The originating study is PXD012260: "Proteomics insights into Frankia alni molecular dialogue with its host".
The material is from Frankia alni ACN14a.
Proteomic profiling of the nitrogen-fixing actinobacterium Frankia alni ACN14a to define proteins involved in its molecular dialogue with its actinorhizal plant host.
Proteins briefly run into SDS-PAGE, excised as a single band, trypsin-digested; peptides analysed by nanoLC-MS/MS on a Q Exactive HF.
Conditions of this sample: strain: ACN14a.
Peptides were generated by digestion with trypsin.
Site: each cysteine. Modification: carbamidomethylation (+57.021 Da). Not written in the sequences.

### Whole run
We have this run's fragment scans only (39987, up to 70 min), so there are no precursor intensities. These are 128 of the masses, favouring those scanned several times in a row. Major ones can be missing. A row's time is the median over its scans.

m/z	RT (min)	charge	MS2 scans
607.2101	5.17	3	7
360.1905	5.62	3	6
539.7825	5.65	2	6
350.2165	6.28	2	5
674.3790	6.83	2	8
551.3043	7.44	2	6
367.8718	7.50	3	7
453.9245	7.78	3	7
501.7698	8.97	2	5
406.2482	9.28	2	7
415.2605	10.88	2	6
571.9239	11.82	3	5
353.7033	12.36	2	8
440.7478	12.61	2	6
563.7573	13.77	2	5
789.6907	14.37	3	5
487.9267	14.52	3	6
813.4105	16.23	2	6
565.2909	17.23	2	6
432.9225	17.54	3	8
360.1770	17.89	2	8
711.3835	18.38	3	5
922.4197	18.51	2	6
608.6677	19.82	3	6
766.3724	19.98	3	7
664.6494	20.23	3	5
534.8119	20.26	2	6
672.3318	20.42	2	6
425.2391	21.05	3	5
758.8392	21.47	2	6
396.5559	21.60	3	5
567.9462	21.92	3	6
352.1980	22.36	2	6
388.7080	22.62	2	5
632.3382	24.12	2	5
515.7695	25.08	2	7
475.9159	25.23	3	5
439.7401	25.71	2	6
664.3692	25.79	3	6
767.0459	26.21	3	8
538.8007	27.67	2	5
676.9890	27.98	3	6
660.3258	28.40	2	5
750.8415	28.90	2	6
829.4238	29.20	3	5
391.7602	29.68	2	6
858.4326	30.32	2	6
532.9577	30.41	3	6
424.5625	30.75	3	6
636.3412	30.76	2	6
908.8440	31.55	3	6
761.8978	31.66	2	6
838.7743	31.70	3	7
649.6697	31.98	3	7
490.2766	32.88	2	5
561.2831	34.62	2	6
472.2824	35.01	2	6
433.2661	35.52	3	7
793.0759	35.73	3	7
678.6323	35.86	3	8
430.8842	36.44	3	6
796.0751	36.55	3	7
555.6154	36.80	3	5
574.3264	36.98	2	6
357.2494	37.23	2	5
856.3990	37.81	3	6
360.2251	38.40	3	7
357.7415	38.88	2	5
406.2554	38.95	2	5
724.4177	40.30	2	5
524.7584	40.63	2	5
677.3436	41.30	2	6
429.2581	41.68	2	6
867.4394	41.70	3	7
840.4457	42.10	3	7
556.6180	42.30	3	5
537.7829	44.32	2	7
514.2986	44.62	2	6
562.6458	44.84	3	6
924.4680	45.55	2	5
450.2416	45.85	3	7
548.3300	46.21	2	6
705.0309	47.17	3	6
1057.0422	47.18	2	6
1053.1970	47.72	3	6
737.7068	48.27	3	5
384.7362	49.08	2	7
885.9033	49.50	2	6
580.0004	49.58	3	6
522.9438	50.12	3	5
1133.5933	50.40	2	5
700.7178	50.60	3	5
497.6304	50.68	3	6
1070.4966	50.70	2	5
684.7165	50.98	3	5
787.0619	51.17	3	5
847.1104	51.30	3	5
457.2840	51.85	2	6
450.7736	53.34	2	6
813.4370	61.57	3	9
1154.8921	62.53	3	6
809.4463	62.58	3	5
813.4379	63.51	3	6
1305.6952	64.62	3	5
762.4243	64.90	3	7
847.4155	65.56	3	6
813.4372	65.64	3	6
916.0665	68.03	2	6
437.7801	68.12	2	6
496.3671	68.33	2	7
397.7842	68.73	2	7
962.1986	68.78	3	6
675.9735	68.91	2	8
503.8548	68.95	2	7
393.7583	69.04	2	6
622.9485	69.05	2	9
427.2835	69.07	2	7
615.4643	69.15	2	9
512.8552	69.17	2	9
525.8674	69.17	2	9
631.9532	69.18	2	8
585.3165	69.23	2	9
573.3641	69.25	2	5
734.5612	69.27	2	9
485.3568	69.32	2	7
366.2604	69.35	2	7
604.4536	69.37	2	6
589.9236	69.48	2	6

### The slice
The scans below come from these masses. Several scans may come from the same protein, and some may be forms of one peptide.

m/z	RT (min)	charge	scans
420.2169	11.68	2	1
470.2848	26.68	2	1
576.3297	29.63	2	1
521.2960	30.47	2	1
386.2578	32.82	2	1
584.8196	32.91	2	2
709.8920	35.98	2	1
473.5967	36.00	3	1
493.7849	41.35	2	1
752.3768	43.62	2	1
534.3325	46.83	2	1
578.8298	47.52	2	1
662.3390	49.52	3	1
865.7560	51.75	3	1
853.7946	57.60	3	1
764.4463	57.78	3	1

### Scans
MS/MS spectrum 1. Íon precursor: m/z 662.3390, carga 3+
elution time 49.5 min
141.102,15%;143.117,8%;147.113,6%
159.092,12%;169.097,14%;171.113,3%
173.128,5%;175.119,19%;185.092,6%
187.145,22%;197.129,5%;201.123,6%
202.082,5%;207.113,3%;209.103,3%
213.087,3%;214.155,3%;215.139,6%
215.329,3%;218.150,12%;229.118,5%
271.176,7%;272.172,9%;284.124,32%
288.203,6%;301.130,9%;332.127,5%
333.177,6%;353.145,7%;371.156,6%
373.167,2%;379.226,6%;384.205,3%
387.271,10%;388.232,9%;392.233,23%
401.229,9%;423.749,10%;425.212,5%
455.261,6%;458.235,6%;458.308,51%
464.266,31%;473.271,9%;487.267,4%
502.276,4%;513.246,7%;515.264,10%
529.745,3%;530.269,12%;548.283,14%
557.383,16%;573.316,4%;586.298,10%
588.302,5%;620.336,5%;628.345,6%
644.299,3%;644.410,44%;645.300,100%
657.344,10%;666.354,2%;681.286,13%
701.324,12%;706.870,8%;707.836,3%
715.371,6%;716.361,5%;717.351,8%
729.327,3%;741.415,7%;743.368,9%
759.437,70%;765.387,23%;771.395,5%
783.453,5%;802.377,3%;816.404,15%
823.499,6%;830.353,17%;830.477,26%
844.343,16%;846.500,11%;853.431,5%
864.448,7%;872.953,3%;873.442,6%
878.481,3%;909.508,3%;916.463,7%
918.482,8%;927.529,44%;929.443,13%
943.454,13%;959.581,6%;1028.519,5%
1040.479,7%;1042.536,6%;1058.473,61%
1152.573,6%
Assigned peaks: {"175.119": "y1", "288.203": "y2", "387.271": "y3", "458.308": "y4", "557.383": "y5", "644.410": "y6", "759.437": "y7", "830.477": "y8", "927.529": "y9", "464.266": "y9++", "215.139": "b2", "515.264": "b4", "586.298": "b5", "701.324": "b6", "943.454": "b8", "1058.473": "b9", "529.745": "b9++", "271.176": "y2-NH3", "741.415": "y7-H2O", "909.508": "y9-H2O", "455.261": "y9-H2O++", "197.129": "b2-H2O", "1040.479": "b9-H2O", "187.145": "a2", "487.267": "a4", "141.102": "int. PA-CO", "143.117": "int. VA-CO", "169.097": "int. PA", "171.113": "int. VA", "185.092": "int. DP-CO", "201.123": "int. LD-CO", "209.103": "int. HA", "213.087": "int. DP", "229.118": "int. LD", "284.124": "int. DPA", "301.130": "int. YH", "371.156": "int. PADS"}
Best match: TLYHADELDPADSVAVLR
Confidence: very strong
Probable co-eluting peptide: RHLPVTAALVWDAVGEPR (3+), giving y2 272.172, y4 458.235, y6 628.345, y7 743.368, b8 846.500, y8 929.443, b9 959.581, y9 1028.519

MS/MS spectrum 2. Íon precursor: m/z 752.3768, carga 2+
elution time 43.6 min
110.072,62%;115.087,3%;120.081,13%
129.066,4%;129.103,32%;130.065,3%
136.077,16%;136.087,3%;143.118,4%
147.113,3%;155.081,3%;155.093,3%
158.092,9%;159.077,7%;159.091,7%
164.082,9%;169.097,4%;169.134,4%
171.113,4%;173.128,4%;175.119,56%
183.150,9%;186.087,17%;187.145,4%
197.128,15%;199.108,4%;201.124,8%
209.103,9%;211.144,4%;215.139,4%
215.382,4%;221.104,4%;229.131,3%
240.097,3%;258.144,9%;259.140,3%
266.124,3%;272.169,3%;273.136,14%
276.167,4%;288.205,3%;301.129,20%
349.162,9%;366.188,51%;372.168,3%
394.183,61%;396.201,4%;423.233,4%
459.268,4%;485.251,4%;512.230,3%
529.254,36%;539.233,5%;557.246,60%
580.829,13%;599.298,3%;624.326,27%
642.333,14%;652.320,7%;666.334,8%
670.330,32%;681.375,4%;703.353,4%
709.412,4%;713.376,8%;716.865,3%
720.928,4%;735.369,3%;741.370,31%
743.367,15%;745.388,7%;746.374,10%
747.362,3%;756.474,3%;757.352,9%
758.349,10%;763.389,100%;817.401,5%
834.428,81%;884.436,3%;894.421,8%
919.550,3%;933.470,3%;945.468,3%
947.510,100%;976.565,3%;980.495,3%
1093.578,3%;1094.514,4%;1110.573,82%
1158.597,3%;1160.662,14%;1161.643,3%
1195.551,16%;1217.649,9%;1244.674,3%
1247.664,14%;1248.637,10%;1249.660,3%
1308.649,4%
Assigned peaks: {"175.119": "y1", "276.167": "y2", "423.233": "y3", "666.334": "y5", "763.389": "y6", "834.428": "y7", "947.510": "y8", "1110.573": "y9", "624.326": "y10++", "716.865": "y13++", "129.066": "b2", "186.087": "b3", "394.183": "b5", "557.246": "b6", "670.330": "b7", "741.370": "b8", "259.140": "y2-NH3", "745.388": "y6-H2O", "746.374": "y6-NH3", "817.401": "y7-NH3", "539.233": "b6-H2O", "652.320": "b7-H2O", "158.092": "a3", "366.188": "a5", "529.254": "a6", "642.333": "a7", "713.376": "a8", "743.367": "precursor-H2O++", "155.081": "int. PG", "169.097": "int. AP", "209.103": "int. AH", "266.124": "int. GAH", "273.136": "int. HY-CO", "301.129": "int. HY", "372.168": "int. AHY", "485.251": "int. AHYL", "110.072": "imm(H)", "120.081": "imm(F)", "136.077": "imm(Y)", "159.091": "imm(W)"}
Best match: AGGAHYLAPGWFTR
Confidence: very strong

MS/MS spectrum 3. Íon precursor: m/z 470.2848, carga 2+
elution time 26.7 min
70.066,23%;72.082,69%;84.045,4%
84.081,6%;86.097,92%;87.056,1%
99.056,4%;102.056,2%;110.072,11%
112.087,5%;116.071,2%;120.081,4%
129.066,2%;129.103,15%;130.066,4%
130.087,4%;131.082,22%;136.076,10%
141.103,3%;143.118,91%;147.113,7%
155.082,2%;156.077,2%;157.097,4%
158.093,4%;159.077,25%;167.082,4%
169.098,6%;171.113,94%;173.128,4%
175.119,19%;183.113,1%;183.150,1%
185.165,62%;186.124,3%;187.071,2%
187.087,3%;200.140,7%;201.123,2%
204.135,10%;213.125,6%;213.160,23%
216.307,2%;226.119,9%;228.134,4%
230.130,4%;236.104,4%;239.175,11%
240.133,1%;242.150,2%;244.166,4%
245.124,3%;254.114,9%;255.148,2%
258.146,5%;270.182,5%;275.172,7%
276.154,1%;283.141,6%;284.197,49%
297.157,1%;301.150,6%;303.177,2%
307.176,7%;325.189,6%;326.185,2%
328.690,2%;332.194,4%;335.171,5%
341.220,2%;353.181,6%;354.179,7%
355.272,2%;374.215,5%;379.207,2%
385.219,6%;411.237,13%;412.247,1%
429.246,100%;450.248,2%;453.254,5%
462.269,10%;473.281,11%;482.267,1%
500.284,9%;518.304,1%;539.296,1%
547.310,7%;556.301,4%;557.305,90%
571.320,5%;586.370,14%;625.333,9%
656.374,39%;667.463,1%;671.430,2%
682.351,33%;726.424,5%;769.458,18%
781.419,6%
Assigned peaks: {"147.113": "y1", "204.135": "y2", "275.172": "y3", "332.194": "y4", "429.246": "y5", "500.284": "y6", "557.305": "y7", "656.374": "y8", "328.690": "y8++", "769.458": "y9", "171.113": "b2", "284.197": "b3", "129.103": "y1-H2O", "130.087": "y1-NH3", "186.124": "y2-H2O", "258.146": "y3-NH3", "143.118": "a2", "129.066": "int. GA", "141.103": "int. AP-CO", "155.082": "int. PG", "157.097": "int. VG", "169.098": "int. AP", "185.165": "int. VL-CO", "213.160": "int. VL", "226.119": "int. GAP", "228.134": "int. VGA", "270.182": "int. LVG", "283.141": "int. GAPG", "297.157": "int. APGA", "325.189": "int. VGAP", "341.220": "int. LVGA", "70.066": "imm(P)", "72.082": "imm(V)", "84.081": "imm(K-NH3)", "86.097": "imm(L/I)"}
Best match: AVLVGAPGAGK
Confidence: very strong

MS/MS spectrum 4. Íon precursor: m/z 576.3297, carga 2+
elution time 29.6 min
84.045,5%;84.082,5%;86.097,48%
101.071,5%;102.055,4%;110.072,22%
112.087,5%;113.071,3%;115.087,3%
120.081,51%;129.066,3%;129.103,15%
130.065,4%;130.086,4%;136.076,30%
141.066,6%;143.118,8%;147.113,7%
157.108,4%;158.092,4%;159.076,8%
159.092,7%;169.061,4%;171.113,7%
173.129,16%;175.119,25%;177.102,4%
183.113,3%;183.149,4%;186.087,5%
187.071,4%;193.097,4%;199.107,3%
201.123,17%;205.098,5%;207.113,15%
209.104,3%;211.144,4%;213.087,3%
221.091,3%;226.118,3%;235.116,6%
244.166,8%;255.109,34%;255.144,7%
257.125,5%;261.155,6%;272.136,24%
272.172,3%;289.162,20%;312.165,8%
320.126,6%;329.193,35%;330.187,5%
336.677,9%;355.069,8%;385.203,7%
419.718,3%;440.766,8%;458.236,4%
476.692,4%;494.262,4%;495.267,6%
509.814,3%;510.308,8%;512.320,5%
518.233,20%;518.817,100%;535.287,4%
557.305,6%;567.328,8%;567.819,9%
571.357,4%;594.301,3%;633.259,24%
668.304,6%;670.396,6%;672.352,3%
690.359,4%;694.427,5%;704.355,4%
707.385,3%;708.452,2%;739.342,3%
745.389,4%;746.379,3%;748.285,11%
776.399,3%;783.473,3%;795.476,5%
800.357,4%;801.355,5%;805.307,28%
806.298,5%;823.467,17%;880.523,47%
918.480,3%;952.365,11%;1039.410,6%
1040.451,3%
Assigned peaks: {"175.119": "y1", "272.172": "y2", "329.193": "y3", "458.236": "y4", "557.305": "y5", "783.473": "y7", "880.523": "y8", "440.766": "y8++", "518.817": "y9++", "272.136": "b2", "694.427": "b6", "823.467": "b7", "157.108": "y1-H2O", "158.092": "y1-NH3", "255.144": "y2-NH3", "312.165": "y3-NH3", "509.814": "y9-H2O++", "510.308": "y9-NH3++", "255.109": "b2-NH3", "795.476": "a7", "567.328": "precursor-H2O++", "567.819": "precursor-NH3++", "159.076": "int. EG-CO", "169.061": "int. EG-H2O", "183.149": "int. PL-CO", "187.071": "int. EG", "211.144": "int. PL", "84.045": "imm(E-H2O)", "86.097": "imm(L/I)", "102.055": "imm(E)", "112.087": "imm(R-NH3)"}
Best match: DRPLLVEGPR
Confidence: very strong

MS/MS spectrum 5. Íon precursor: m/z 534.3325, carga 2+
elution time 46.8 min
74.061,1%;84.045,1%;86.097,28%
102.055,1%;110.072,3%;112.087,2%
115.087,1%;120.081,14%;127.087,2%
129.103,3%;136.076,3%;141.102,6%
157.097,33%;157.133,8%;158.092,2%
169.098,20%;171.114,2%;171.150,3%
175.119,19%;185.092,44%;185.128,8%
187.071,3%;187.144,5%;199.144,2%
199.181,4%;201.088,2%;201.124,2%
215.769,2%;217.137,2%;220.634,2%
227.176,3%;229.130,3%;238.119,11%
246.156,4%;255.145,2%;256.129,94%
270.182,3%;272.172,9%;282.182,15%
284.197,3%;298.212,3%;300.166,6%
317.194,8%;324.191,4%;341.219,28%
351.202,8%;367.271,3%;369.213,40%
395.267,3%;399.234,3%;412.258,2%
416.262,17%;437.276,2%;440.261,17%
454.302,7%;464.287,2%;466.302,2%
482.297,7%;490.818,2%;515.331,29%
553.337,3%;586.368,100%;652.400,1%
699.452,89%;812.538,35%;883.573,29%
Assigned peaks: {"175.119": "y1", "246.156": "y2", "317.194": "y3", "416.262": "y4", "515.331": "y5", "586.368": "y6", "699.452": "y7", "812.538": "y8", "883.573": "y9", "490.818": "y10++", "185.092": "b2", "256.129": "b3", "369.213": "b4", "482.297": "b5", "553.337": "b6", "652.400": "b7", "158.092": "y1-NH3", "229.130": "y2-NH3", "300.166": "y3-NH3", "399.234": "y4-NH3", "238.119": "b3-H2O", "351.202": "b4-H2O", "464.287": "b5-H2O", "157.097": "a2", "341.219": "a4", "454.302": "a5", "141.102": "int. PA-CO", "157.133": "int. AL-CO", "169.098": "int. PA", "171.114": "int. AV", "171.150": "int. VV-CO", "185.128": "int. AL", "199.144": "int. VV", "199.181": "int. LI-CO", "227.176": "int. LI", "270.182": "int. AVV", "282.182": "int. PAL", "284.197": "int. IAV", "298.212": "int. ALI", "395.267": "int. PALI", "466.302": "int. PALIA", "86.097": "imm(L/I)", "112.087": "imm(R-NH3)"}
Best match: SPALIAVVAAR
Confidence: very strong

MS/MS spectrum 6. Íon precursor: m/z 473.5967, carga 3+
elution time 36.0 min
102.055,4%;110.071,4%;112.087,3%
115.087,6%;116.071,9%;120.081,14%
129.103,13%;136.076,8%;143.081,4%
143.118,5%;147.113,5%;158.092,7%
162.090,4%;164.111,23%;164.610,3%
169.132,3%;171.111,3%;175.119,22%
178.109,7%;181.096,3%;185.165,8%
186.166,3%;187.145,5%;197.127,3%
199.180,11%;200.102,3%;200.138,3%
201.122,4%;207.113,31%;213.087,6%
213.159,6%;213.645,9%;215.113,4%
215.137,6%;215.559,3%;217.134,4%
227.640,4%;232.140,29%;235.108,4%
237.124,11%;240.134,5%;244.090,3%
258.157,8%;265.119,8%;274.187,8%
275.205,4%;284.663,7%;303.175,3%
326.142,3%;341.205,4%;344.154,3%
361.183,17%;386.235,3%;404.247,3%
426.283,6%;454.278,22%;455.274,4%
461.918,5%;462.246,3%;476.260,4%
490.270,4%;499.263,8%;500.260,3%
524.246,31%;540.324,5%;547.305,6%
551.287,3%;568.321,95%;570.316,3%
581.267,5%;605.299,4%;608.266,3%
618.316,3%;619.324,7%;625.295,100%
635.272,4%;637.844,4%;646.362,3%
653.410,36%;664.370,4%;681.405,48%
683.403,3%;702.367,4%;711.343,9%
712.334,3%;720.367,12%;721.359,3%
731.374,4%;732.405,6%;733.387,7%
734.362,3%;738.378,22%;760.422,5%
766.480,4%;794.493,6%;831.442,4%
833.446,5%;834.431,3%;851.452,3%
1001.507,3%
Assigned peaks: {"175.119": "y1", "232.140": "y2", "361.183": "y3", "181.096": "y3++", "524.246": "y4", "625.295": "y5", "738.378": "y6", "258.157": "b2", "178.109": "b3++", "454.278": "b4", "227.640": "b4++", "568.321": "b5", "284.663": "b5++", "681.405": "b6", "341.205": "b6++", "794.493": "b7", "158.092": "y1-NH3", "215.113": "y2-NH3", "344.154": "y3-NH3", "608.266": "y5-NH3", "720.367": "y6-H2O", "721.359": "y6-NH3", "833.446": "y7-H2O", "834.431": "y7-NH3", "664.370": "b6-NH3", "426.283": "a4", "540.324": "a5", "653.410": "a6", "169.132": "int. PV-CO", "187.145": "int. LT-CO", "197.127": "int. PV", "215.137": "int. LT", "237.124": "int. TY-CO", "265.119": "int. TY", "102.055": "imm(E)", "112.087": "imm(R-NH3)", "136.076": "imm(Y)"}
Best match: RTPVNLLTYEGR
Confidence: very strong

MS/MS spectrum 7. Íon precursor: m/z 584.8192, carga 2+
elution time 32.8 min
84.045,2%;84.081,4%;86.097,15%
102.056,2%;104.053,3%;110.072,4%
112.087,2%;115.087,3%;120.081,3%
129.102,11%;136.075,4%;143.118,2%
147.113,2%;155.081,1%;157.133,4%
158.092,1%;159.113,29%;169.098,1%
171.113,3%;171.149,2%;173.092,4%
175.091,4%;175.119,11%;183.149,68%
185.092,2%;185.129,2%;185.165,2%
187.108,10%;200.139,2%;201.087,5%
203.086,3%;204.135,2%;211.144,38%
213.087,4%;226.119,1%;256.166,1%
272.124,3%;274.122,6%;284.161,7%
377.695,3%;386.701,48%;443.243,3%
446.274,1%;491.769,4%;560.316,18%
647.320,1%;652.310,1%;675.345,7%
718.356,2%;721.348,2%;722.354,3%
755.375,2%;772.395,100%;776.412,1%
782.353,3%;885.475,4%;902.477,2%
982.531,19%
Assigned peaks: {"175.119": "y1", "560.316": "y5", "675.345": "y6", "772.395": "y7", "386.701": "y7++", "885.475": "y8", "443.243": "y8++", "982.531": "y9", "491.769": "y9++", "187.108": "b2", "284.161": "b3", "158.092": "y1-NH3", "755.375": "y7-NH3", "377.695": "y7-H2O++", "169.098": "b2-H2O", "159.113": "a2", "256.166": "a3", "183.149": "int. PL-CO", "185.092": "int. PD-CO", "211.144": "int. PL", "213.087": "int. PD", "84.045": "imm(Q-NH3)", "86.097": "imm(L/I)", "112.087": "imm(R-NH3)"}
Best match: SVPLPDSAQVR
Confidence: very strong

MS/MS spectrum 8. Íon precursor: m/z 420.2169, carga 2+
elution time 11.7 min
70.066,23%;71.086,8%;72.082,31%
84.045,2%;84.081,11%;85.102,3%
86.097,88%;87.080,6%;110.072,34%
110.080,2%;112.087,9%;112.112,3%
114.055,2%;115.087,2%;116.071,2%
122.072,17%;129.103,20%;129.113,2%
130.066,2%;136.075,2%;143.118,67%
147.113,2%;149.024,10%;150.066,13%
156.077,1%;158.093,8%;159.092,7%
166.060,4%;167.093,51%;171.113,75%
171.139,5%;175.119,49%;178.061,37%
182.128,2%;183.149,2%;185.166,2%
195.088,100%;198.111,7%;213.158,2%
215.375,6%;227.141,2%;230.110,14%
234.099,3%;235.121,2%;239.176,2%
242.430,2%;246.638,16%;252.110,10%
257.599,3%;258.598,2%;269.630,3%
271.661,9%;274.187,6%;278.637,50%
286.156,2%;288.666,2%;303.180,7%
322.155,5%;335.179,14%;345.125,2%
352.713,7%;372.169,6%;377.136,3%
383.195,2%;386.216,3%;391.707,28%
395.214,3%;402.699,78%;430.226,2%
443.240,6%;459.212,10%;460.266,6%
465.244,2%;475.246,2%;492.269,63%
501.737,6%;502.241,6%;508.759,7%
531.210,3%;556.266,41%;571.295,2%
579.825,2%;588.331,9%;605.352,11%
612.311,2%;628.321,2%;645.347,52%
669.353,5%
Assigned peaks: {"175.119": "y1", "274.187": "y2", "460.266": "y3", "588.331": "y4", "645.347": "y5", "391.707": "y6++", "195.088": "b2", "252.110": "b3", "158.093": "y1-NH3", "443.240": "y3-NH3", "571.295": "y4-NH3", "286.156": "y4-NH3++", "628.321": "y5-NH3", "383.195": "y6-NH3++", "234.099": "b3-H2O", "167.093": "a2", "372.169": "int. GQW", "72.082": "imm(V)", "84.045": "imm(Q-NH3)", "110.072": "imm(H)", "112.087": "imm(R-NH3)", "129.113": "imm(R)", "159.092": "imm(W)"}
Best match: GHGQWVR
Confidence: very strong

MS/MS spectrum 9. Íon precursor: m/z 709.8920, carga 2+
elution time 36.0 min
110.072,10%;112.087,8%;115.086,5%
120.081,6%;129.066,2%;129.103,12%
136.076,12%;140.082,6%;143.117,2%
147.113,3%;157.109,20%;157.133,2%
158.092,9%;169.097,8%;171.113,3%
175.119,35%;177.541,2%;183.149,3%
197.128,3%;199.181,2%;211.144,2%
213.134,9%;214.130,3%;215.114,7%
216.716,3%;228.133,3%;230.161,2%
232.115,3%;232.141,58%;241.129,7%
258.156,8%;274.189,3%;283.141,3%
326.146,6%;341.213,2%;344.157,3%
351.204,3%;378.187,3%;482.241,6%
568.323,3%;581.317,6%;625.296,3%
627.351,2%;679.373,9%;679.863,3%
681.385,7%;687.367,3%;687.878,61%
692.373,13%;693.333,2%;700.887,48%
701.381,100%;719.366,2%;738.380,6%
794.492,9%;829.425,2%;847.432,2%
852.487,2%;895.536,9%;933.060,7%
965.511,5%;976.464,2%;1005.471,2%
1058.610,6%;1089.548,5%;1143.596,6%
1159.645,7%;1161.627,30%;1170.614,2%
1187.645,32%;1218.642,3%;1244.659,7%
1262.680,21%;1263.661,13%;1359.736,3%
Same neutral mass as scan 6, in a different charge state and at about the same time. Recurring here: that scan's b2, b5, b7, y1, y2, y5 and y6.
Assigned peaks: {"175.119": "y1", "232.141": "y2", "625.296": "y5", "738.380": "y6", "965.511": "y8", "1161.627": "y10", "581.317": "y10++", "1262.680": "y11", "258.156": "b2", "568.323": "b5", "794.492": "b7", "895.536": "b8", "1058.610": "b9", "1187.645": "b10", "1244.659": "b11", "157.109": "y1-H2O", "158.092": "y1-NH3", "214.130": "y2-H2O", "215.114": "y2-NH3", "344.157": "y3-NH3", "241.129": "b2-NH3", "1170.614": "b10-NH3", "230.161": "a2", "1159.645": "a10", "700.887": "precursor-H2O++", "701.381": "precursor-NH3++", "197.128": "int. PV", "228.133": "int. NL", "112.087": "imm(R-NH3)", "136.076": "imm(Y)"}
Best match: RTPVNLLTYEGR
Confidence: very strong

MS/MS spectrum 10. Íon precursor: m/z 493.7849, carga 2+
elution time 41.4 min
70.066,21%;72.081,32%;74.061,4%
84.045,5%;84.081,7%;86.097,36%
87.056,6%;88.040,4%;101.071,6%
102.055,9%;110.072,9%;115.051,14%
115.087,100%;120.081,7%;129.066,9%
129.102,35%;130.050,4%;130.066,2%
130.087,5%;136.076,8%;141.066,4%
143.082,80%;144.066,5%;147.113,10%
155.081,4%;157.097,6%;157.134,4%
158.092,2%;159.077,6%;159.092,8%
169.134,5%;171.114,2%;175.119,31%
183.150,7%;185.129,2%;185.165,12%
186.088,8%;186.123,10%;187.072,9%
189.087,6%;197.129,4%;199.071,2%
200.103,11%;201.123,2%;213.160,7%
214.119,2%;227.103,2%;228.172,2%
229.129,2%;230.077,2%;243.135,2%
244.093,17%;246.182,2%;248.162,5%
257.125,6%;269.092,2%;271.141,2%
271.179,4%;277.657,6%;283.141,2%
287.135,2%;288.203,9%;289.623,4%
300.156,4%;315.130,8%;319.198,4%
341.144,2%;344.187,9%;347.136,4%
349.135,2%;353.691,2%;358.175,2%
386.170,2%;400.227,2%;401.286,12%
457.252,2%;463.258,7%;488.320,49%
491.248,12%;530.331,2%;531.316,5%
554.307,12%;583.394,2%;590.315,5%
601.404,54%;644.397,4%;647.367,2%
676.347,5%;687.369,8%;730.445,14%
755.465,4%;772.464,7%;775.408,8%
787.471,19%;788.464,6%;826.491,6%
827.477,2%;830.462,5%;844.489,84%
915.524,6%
Assigned peaks: {"175.119": "y1", "288.203": "y2", "401.286": "y3", "488.320": "y4", "601.404": "y5", "730.445": "y6", "787.471": "y7", "844.489": "y8", "915.524": "y9", "143.082": "b2", "200.103": "b3", "257.125": "b4", "386.170": "b5", "158.092": "y1-NH3", "271.179": "y2-NH3", "583.394": "y5-H2O", "115.087": "a2", "229.129": "a4", "358.175": "a5", "87.056": "int. GG-CO", "101.071": "int. AG-CO", "115.051": "int. GG", "129.066": "int. AG", "159.077": "int. GE-CO", "186.088": "int. AGG", "187.072": "int. GE", "201.123": "int. LS", "243.135": "int. EL", "244.093": "int. GGE", "300.156": "int. GEL", "315.130": "int. AGGE", "84.045": "imm(E-H2O)", "86.097": "imm(L/I)", "102.055": "imm(E)"}
Best match: AAGGELSLLR
Confidence: very strong

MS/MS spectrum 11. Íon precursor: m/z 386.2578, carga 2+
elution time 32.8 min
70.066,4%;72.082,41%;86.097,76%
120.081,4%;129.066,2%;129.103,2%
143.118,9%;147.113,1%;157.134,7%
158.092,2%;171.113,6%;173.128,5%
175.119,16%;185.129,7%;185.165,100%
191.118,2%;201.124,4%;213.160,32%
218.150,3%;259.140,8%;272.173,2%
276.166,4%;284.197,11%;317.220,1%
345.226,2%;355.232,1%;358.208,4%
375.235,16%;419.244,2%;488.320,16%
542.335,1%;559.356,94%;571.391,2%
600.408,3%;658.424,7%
Assigned peaks: {"175.119": "y1", "276.166": "y2", "375.235": "y3", "488.320": "y4", "559.356": "y5", "658.424": "y6", "213.160": "b2", "284.197": "b3", "158.092": "y1-NH3", "259.140": "y2-NH3", "358.208": "y3-NH3", "542.335": "y5-NH3", "185.165": "a2", "143.118": "int. VA-CO", "157.134": "int. AL-CO", "171.113": "int. VA", "173.128": "int. VT-CO", "185.129": "int. AL", "201.124": "int. VT", "72.082": "imm(V)", "86.097": "imm(L/I)"}
Best match: LVALVTR
Confidence: very strong

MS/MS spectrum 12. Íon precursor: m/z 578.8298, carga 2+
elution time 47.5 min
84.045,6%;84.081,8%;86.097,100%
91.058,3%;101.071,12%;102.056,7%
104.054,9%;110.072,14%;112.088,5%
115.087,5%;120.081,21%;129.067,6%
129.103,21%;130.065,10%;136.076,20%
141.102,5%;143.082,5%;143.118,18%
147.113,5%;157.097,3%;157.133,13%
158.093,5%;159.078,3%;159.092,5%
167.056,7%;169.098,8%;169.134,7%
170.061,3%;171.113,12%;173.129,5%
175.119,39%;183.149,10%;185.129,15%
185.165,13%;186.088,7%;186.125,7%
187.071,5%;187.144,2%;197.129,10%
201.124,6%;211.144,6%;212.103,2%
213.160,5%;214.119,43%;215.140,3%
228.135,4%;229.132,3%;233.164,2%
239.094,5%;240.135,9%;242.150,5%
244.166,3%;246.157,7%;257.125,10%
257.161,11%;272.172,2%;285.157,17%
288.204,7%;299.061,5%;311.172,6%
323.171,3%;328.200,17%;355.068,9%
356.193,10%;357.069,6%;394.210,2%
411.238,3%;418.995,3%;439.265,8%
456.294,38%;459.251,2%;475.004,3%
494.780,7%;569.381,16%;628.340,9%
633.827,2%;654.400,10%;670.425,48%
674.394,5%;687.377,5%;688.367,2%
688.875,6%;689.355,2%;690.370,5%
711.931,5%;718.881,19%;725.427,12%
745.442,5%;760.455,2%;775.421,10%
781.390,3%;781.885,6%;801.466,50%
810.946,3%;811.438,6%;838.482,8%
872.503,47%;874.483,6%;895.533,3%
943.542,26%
Assigned peaks: {"175.119": "y1", "246.157": "y2", "456.294": "y4", "569.381": "y5", "670.425": "y6", "801.466": "y7", "872.503": "y8", "943.542": "y9", "214.119": "b3", "285.157": "b4", "356.193": "b5", "158.093": "y1-NH3", "229.132": "y2-NH3", "439.265": "y4-NH3", "186.125": "a3", "257.161": "a4", "328.200": "a5", "115.087": "int. AA-CO", "129.103": "int. GV-CO", "143.082": "int. AA", "143.118": "int. VA-CO", "157.097": "int. GV", "157.133": "int. IA-CO", "171.113": "int. VA", "183.149": "int. LP-CO", "185.129": "int. IA", "187.144": "int. TL-CO", "197.129": "int. TL-H2O", "211.144": "int. LP", "215.140": "int. TL", "228.135": "int. GVA", "242.150": "int. VAA", "86.097": "imm(L/I)", "104.054": "imm(M)", "112.088": "imm(R-NH3)"}
Best match: GGVAAMTLPIAR
Confidence: very strong

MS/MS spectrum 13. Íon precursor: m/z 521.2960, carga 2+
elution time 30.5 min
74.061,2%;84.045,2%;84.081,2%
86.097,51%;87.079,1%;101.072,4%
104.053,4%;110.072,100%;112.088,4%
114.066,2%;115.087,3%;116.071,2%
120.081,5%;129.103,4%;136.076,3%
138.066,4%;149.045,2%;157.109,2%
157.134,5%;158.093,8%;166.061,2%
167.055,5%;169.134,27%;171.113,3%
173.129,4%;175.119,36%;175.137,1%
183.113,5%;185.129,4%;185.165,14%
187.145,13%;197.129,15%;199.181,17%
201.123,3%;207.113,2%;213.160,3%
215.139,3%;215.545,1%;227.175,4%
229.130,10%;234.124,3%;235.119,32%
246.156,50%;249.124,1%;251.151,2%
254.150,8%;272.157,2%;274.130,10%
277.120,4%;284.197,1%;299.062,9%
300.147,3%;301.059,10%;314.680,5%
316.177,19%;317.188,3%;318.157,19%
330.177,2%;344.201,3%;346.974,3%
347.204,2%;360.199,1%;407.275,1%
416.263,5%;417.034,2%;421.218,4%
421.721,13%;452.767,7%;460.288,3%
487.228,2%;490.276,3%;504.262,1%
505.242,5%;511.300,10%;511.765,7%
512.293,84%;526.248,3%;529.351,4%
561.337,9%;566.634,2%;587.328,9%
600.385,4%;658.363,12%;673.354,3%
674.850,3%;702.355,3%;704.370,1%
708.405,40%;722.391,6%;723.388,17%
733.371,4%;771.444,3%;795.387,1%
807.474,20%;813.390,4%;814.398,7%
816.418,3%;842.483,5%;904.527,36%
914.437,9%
Assigned peaks: {"175.119": "y1", "246.156": "y2", "347.204": "y3", "460.288": "y4", "561.337": "y5", "708.405": "y6", "807.474": "y7", "904.527": "y8", "452.767": "y8++", "235.119": "b2", "157.109": "y1-H2O", "158.093": "y1-NH3", "229.130": "y2-NH3", "330.177": "y3-NH3", "316.177": "b3-H2O", "512.293": "precursor-H2O++", "169.134": "int. PV-CO", "187.145": "int. TL-CO", "197.129": "int. PV", "215.139": "int. TL", "249.124": "int. FT", "74.061": "imm(T)", "86.097": "imm(L/I)", "110.072": "imm(H)", "112.088": "imm(R-NH3)", "120.081": "imm(F)"}
Best match: HPVFTLTAR
Confidence: very strong
Probable co-eluting peptide: VTALAGGIGGAR (2+), giving b2 201.123, y4 360.199, y7 587.328, y8 658.363, y9 771.444, y10 842.483

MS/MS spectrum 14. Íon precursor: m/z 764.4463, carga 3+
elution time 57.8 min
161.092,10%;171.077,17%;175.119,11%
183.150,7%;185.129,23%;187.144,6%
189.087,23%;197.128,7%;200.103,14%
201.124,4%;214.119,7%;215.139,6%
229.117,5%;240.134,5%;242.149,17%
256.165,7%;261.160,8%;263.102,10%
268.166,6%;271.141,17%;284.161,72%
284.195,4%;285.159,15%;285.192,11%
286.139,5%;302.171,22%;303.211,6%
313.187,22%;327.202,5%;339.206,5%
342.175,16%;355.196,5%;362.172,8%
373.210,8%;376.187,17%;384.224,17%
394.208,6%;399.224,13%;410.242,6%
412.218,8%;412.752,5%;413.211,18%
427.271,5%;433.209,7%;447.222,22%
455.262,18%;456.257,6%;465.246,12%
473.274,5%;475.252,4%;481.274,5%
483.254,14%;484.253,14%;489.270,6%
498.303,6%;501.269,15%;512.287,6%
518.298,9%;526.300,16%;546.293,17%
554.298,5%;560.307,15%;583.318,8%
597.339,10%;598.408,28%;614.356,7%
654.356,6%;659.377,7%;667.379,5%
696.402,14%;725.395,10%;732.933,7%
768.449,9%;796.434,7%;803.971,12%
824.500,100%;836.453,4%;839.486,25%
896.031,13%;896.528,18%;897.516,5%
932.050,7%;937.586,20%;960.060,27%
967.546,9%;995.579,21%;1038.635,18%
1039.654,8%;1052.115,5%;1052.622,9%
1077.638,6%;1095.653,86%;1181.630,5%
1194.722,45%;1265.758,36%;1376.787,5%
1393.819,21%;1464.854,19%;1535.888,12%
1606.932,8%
Assigned peaks: {"303.211": "y2", "598.408": "y5", "824.500": "y7", "412.752": "y7++", "937.586": "y8", "1038.635": "y9", "1095.653": "y10", "1194.722": "y11", "1265.758": "y12", "1393.819": "y13", "1464.854": "y14", "732.933": "y14++", "1535.888": "y15", "768.449": "y15++", "1606.932": "y16", "803.971": "y16++", "839.486": "y17++", "896.031": "y18++", "960.060": "y20++", "995.579": "y21++", "1052.115": "y22++", "189.087": "b2", "302.171": "b3", "373.210": "b4", "501.269": "b6", "614.356": "b7", "1077.638": "y10-H2O", "1376.787": "y13-NH3", "171.077": "b2-H2O", "284.161": "b3-H2O", "355.196": "b4-H2O", "412.218": "b5-H2O", "483.254": "b6-H2O", "667.379": "b8-H2O", "161.092": "a2", "473.274": "a6", "185.129": "int. LA", "187.144": "int. TL-CO", "197.128": "int. PV", "200.103": "int. AQ", "214.119": "int. AAA", "215.139": "int. TL", "242.149": "int. LAG", "256.165": "int. AIA", "271.141": "int. AAQ", "285.159": "int. AAAA", "313.187": "int. LAGA", "327.202": "int. AIAA", "342.175": "int. AAAQ", "896.528": "y18++ iso1", "1052.622": "y22++ iso1"}
Best match: STLAGAIAAAAQAVGTLPEPVVRK
Confidence: strong

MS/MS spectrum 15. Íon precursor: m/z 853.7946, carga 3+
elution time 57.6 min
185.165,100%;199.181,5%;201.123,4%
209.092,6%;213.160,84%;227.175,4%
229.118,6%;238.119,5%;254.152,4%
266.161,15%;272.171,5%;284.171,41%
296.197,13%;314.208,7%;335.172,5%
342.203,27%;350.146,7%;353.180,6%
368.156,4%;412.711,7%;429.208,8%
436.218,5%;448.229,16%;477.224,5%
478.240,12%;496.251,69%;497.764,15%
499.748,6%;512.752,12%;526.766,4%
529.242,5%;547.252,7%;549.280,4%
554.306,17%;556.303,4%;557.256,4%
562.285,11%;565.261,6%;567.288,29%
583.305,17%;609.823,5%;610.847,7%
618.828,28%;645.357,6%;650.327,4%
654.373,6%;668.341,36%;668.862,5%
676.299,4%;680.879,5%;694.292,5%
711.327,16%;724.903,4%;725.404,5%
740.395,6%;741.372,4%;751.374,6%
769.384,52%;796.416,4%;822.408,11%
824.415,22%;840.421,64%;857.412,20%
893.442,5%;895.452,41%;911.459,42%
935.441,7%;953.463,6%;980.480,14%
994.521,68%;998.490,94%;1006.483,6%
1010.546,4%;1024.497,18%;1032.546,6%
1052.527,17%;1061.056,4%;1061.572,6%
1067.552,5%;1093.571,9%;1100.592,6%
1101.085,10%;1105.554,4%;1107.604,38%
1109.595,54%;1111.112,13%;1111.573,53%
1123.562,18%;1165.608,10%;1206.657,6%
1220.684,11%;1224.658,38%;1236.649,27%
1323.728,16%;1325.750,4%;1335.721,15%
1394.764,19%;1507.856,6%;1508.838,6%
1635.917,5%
Assigned peaks: {"284.171": "y2", "496.251": "y4", "567.288": "y5", "668.341": "y6", "769.384": "y7", "840.421": "y8", "911.459": "y9", "998.490": "y10", "499.748": "y10++", "1111.573": "y11", "1224.658": "y12", "1323.728": "y13", "1394.764": "y14", "1507.856": "y15", "1635.917": "y16", "1032.546": "y20++", "1061.056": "y21++", "1109.595": "y22++", "213.160": "b2", "342.203": "b3", "1052.527": "b10", "1165.608": "b11", "1236.649": "b12", "1335.721": "b13", "266.161": "y2-H2O", "478.240": "y4-H2O", "549.280": "y5-H2O", "650.327": "y6-H2O", "751.374": "y7-H2O", "822.408": "y8-H2O", "893.442": "y9-H2O", "980.480": "y10-H2O", "1093.571": "y11-H2O", "1206.657": "y12-H2O", "1100.592": "y22-H2O++", "1101.085": "y22-NH3++", "185.165": "a2", "314.208": "a3", "199.181": "int. LL-CO", "201.123": "int. LS", "227.175": "int. LL", "229.118": "int. VE", "350.146": "int. PDH", "353.180": "int. PGPT", "557.256": "int. PTTEQ"}
Best match: LVEPGPTTEQLAVLLSAATTAPDHK
Confidence: very strong

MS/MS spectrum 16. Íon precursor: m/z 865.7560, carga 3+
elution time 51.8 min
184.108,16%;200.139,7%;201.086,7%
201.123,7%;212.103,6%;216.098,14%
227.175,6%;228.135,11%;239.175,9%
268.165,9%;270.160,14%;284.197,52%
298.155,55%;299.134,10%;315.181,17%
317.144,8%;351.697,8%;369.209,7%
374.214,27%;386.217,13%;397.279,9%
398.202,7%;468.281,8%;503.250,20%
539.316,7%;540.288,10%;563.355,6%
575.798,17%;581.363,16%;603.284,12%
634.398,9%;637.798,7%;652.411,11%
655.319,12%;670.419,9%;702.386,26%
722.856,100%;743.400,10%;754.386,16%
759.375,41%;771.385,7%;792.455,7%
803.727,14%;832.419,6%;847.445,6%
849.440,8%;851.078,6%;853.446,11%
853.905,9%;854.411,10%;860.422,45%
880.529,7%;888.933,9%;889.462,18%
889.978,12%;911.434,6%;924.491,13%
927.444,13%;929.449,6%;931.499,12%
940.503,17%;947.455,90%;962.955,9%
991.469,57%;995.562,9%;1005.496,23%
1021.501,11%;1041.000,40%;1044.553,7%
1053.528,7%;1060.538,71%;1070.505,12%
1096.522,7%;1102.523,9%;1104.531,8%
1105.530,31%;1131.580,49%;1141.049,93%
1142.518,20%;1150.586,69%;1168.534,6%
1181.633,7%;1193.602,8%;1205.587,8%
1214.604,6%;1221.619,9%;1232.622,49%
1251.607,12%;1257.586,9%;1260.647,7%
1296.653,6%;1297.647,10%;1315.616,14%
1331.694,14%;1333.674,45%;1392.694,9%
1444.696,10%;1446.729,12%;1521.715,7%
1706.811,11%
Assigned peaks: {"702.386": "y5", "351.697": "y5++", "1005.496": "y8", "503.250": "y8++", "637.798": "y11++", "1444.696": "y13", "722.856": "y13++", "1706.811": "y15", "853.905": "y15++", "927.444": "y16++", "962.955": "y17++", "991.469": "y18++", "1041.000": "y19++", "1105.530": "y20++", "1141.049": "y21++", "803.727": "y22+++", "315.181": "b2", "386.217": "b3", "889.462": "b8", "947.455": "b18++", "1102.523": "y9-H2O", "1257.586": "y11-NH3", "1096.522": "y20-H2O++", "298.155": "b2-NH3", "228.135": "int. VGA", "268.165": "int. IGP", "854.411": "y15++ iso1"}
Best match: WKAEVGAFFDGIGPDSTDEEIRR
Confidence: very strong

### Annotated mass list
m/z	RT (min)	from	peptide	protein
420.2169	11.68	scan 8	GHGQWVR	Deazaflavin-dependent nitroreductase (Q0RFH0)
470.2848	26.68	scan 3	AVLVGAPGAGK	aroK
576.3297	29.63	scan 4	DRPLLVEGPR	aroK
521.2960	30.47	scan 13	HPVFTLTAR	Deazaflavin-dependent nitroreductase (Q0RFH0)
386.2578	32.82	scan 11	LVALVTR	Deazaflavin-dependent nitroreductase (Q0RFH0)
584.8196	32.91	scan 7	SVPLPDSAQVR	Putative NAD(P)H nitroreductase (Q0RUJ5)
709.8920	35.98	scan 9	RTPVNLLTYEGR	Deazaflavin-dependent nitroreductase (Q0RFH0)
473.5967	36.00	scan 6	RTPVNLLTYEGR	Deazaflavin-dependent nitroreductase (Q0RFH0)
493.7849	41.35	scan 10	AAGGELSLLR	Deazaflavin-dependent nitroreductase (Q0RFH0)
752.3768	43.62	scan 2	AGGAHYLAPGWFTR	Deazaflavin-dependent nitroreductase (Q0RFH0)
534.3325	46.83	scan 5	SPALIAVVAAR	Putative NAD(P)H nitroreductase (Q0RUJ5)
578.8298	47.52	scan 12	GGVAAMTLPIAR	fadB
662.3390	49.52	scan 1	TLYHADELDPADSVAVLR	Deazaflavin-dependent nitroreductase (Q0RFH0)
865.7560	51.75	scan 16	WKAEVGAFFDGIGPDSTDEEIRR	Deazaflavin-dependent nitroreductase (Q0RFH0)
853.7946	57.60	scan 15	LVEPGPTTEQLAVLLSAATTAPDHK	Putative NAD(P)H nitroreductase (Q0RUJ5)
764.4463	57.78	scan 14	STLAGAIAAAAQAVGTLPEPVVRK	Putative NAD(P)H nitroreductase (Q0RUJ5)

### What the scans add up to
- Scans 1, 2, 6, 8, 9, 10, 11, 13 and 16: 8 peptides of Deazaflavin-dependent nitroreductase (FRAAL5133, Q0RFH0). These scans cover residues 12-25, 31-37, 60-71, 79-85, 89-98, 103-120, 126-148 and 153-161 of its 161 residues.
- Scans 3 and 4: 2 peptides of Shikimate kinase (aroK, Q0RF71). These scans cover residues 15-25 and 126-135 of its 192 residues.
- Scans 5, 7, 14 and 15: 4 peptides of Putative NAD(P)H nitroreductase (FRAAL0061, Q0RUJ5). These scans cover residues 16-40, 56-79, 87-97 and 133-143 of its 220 residues.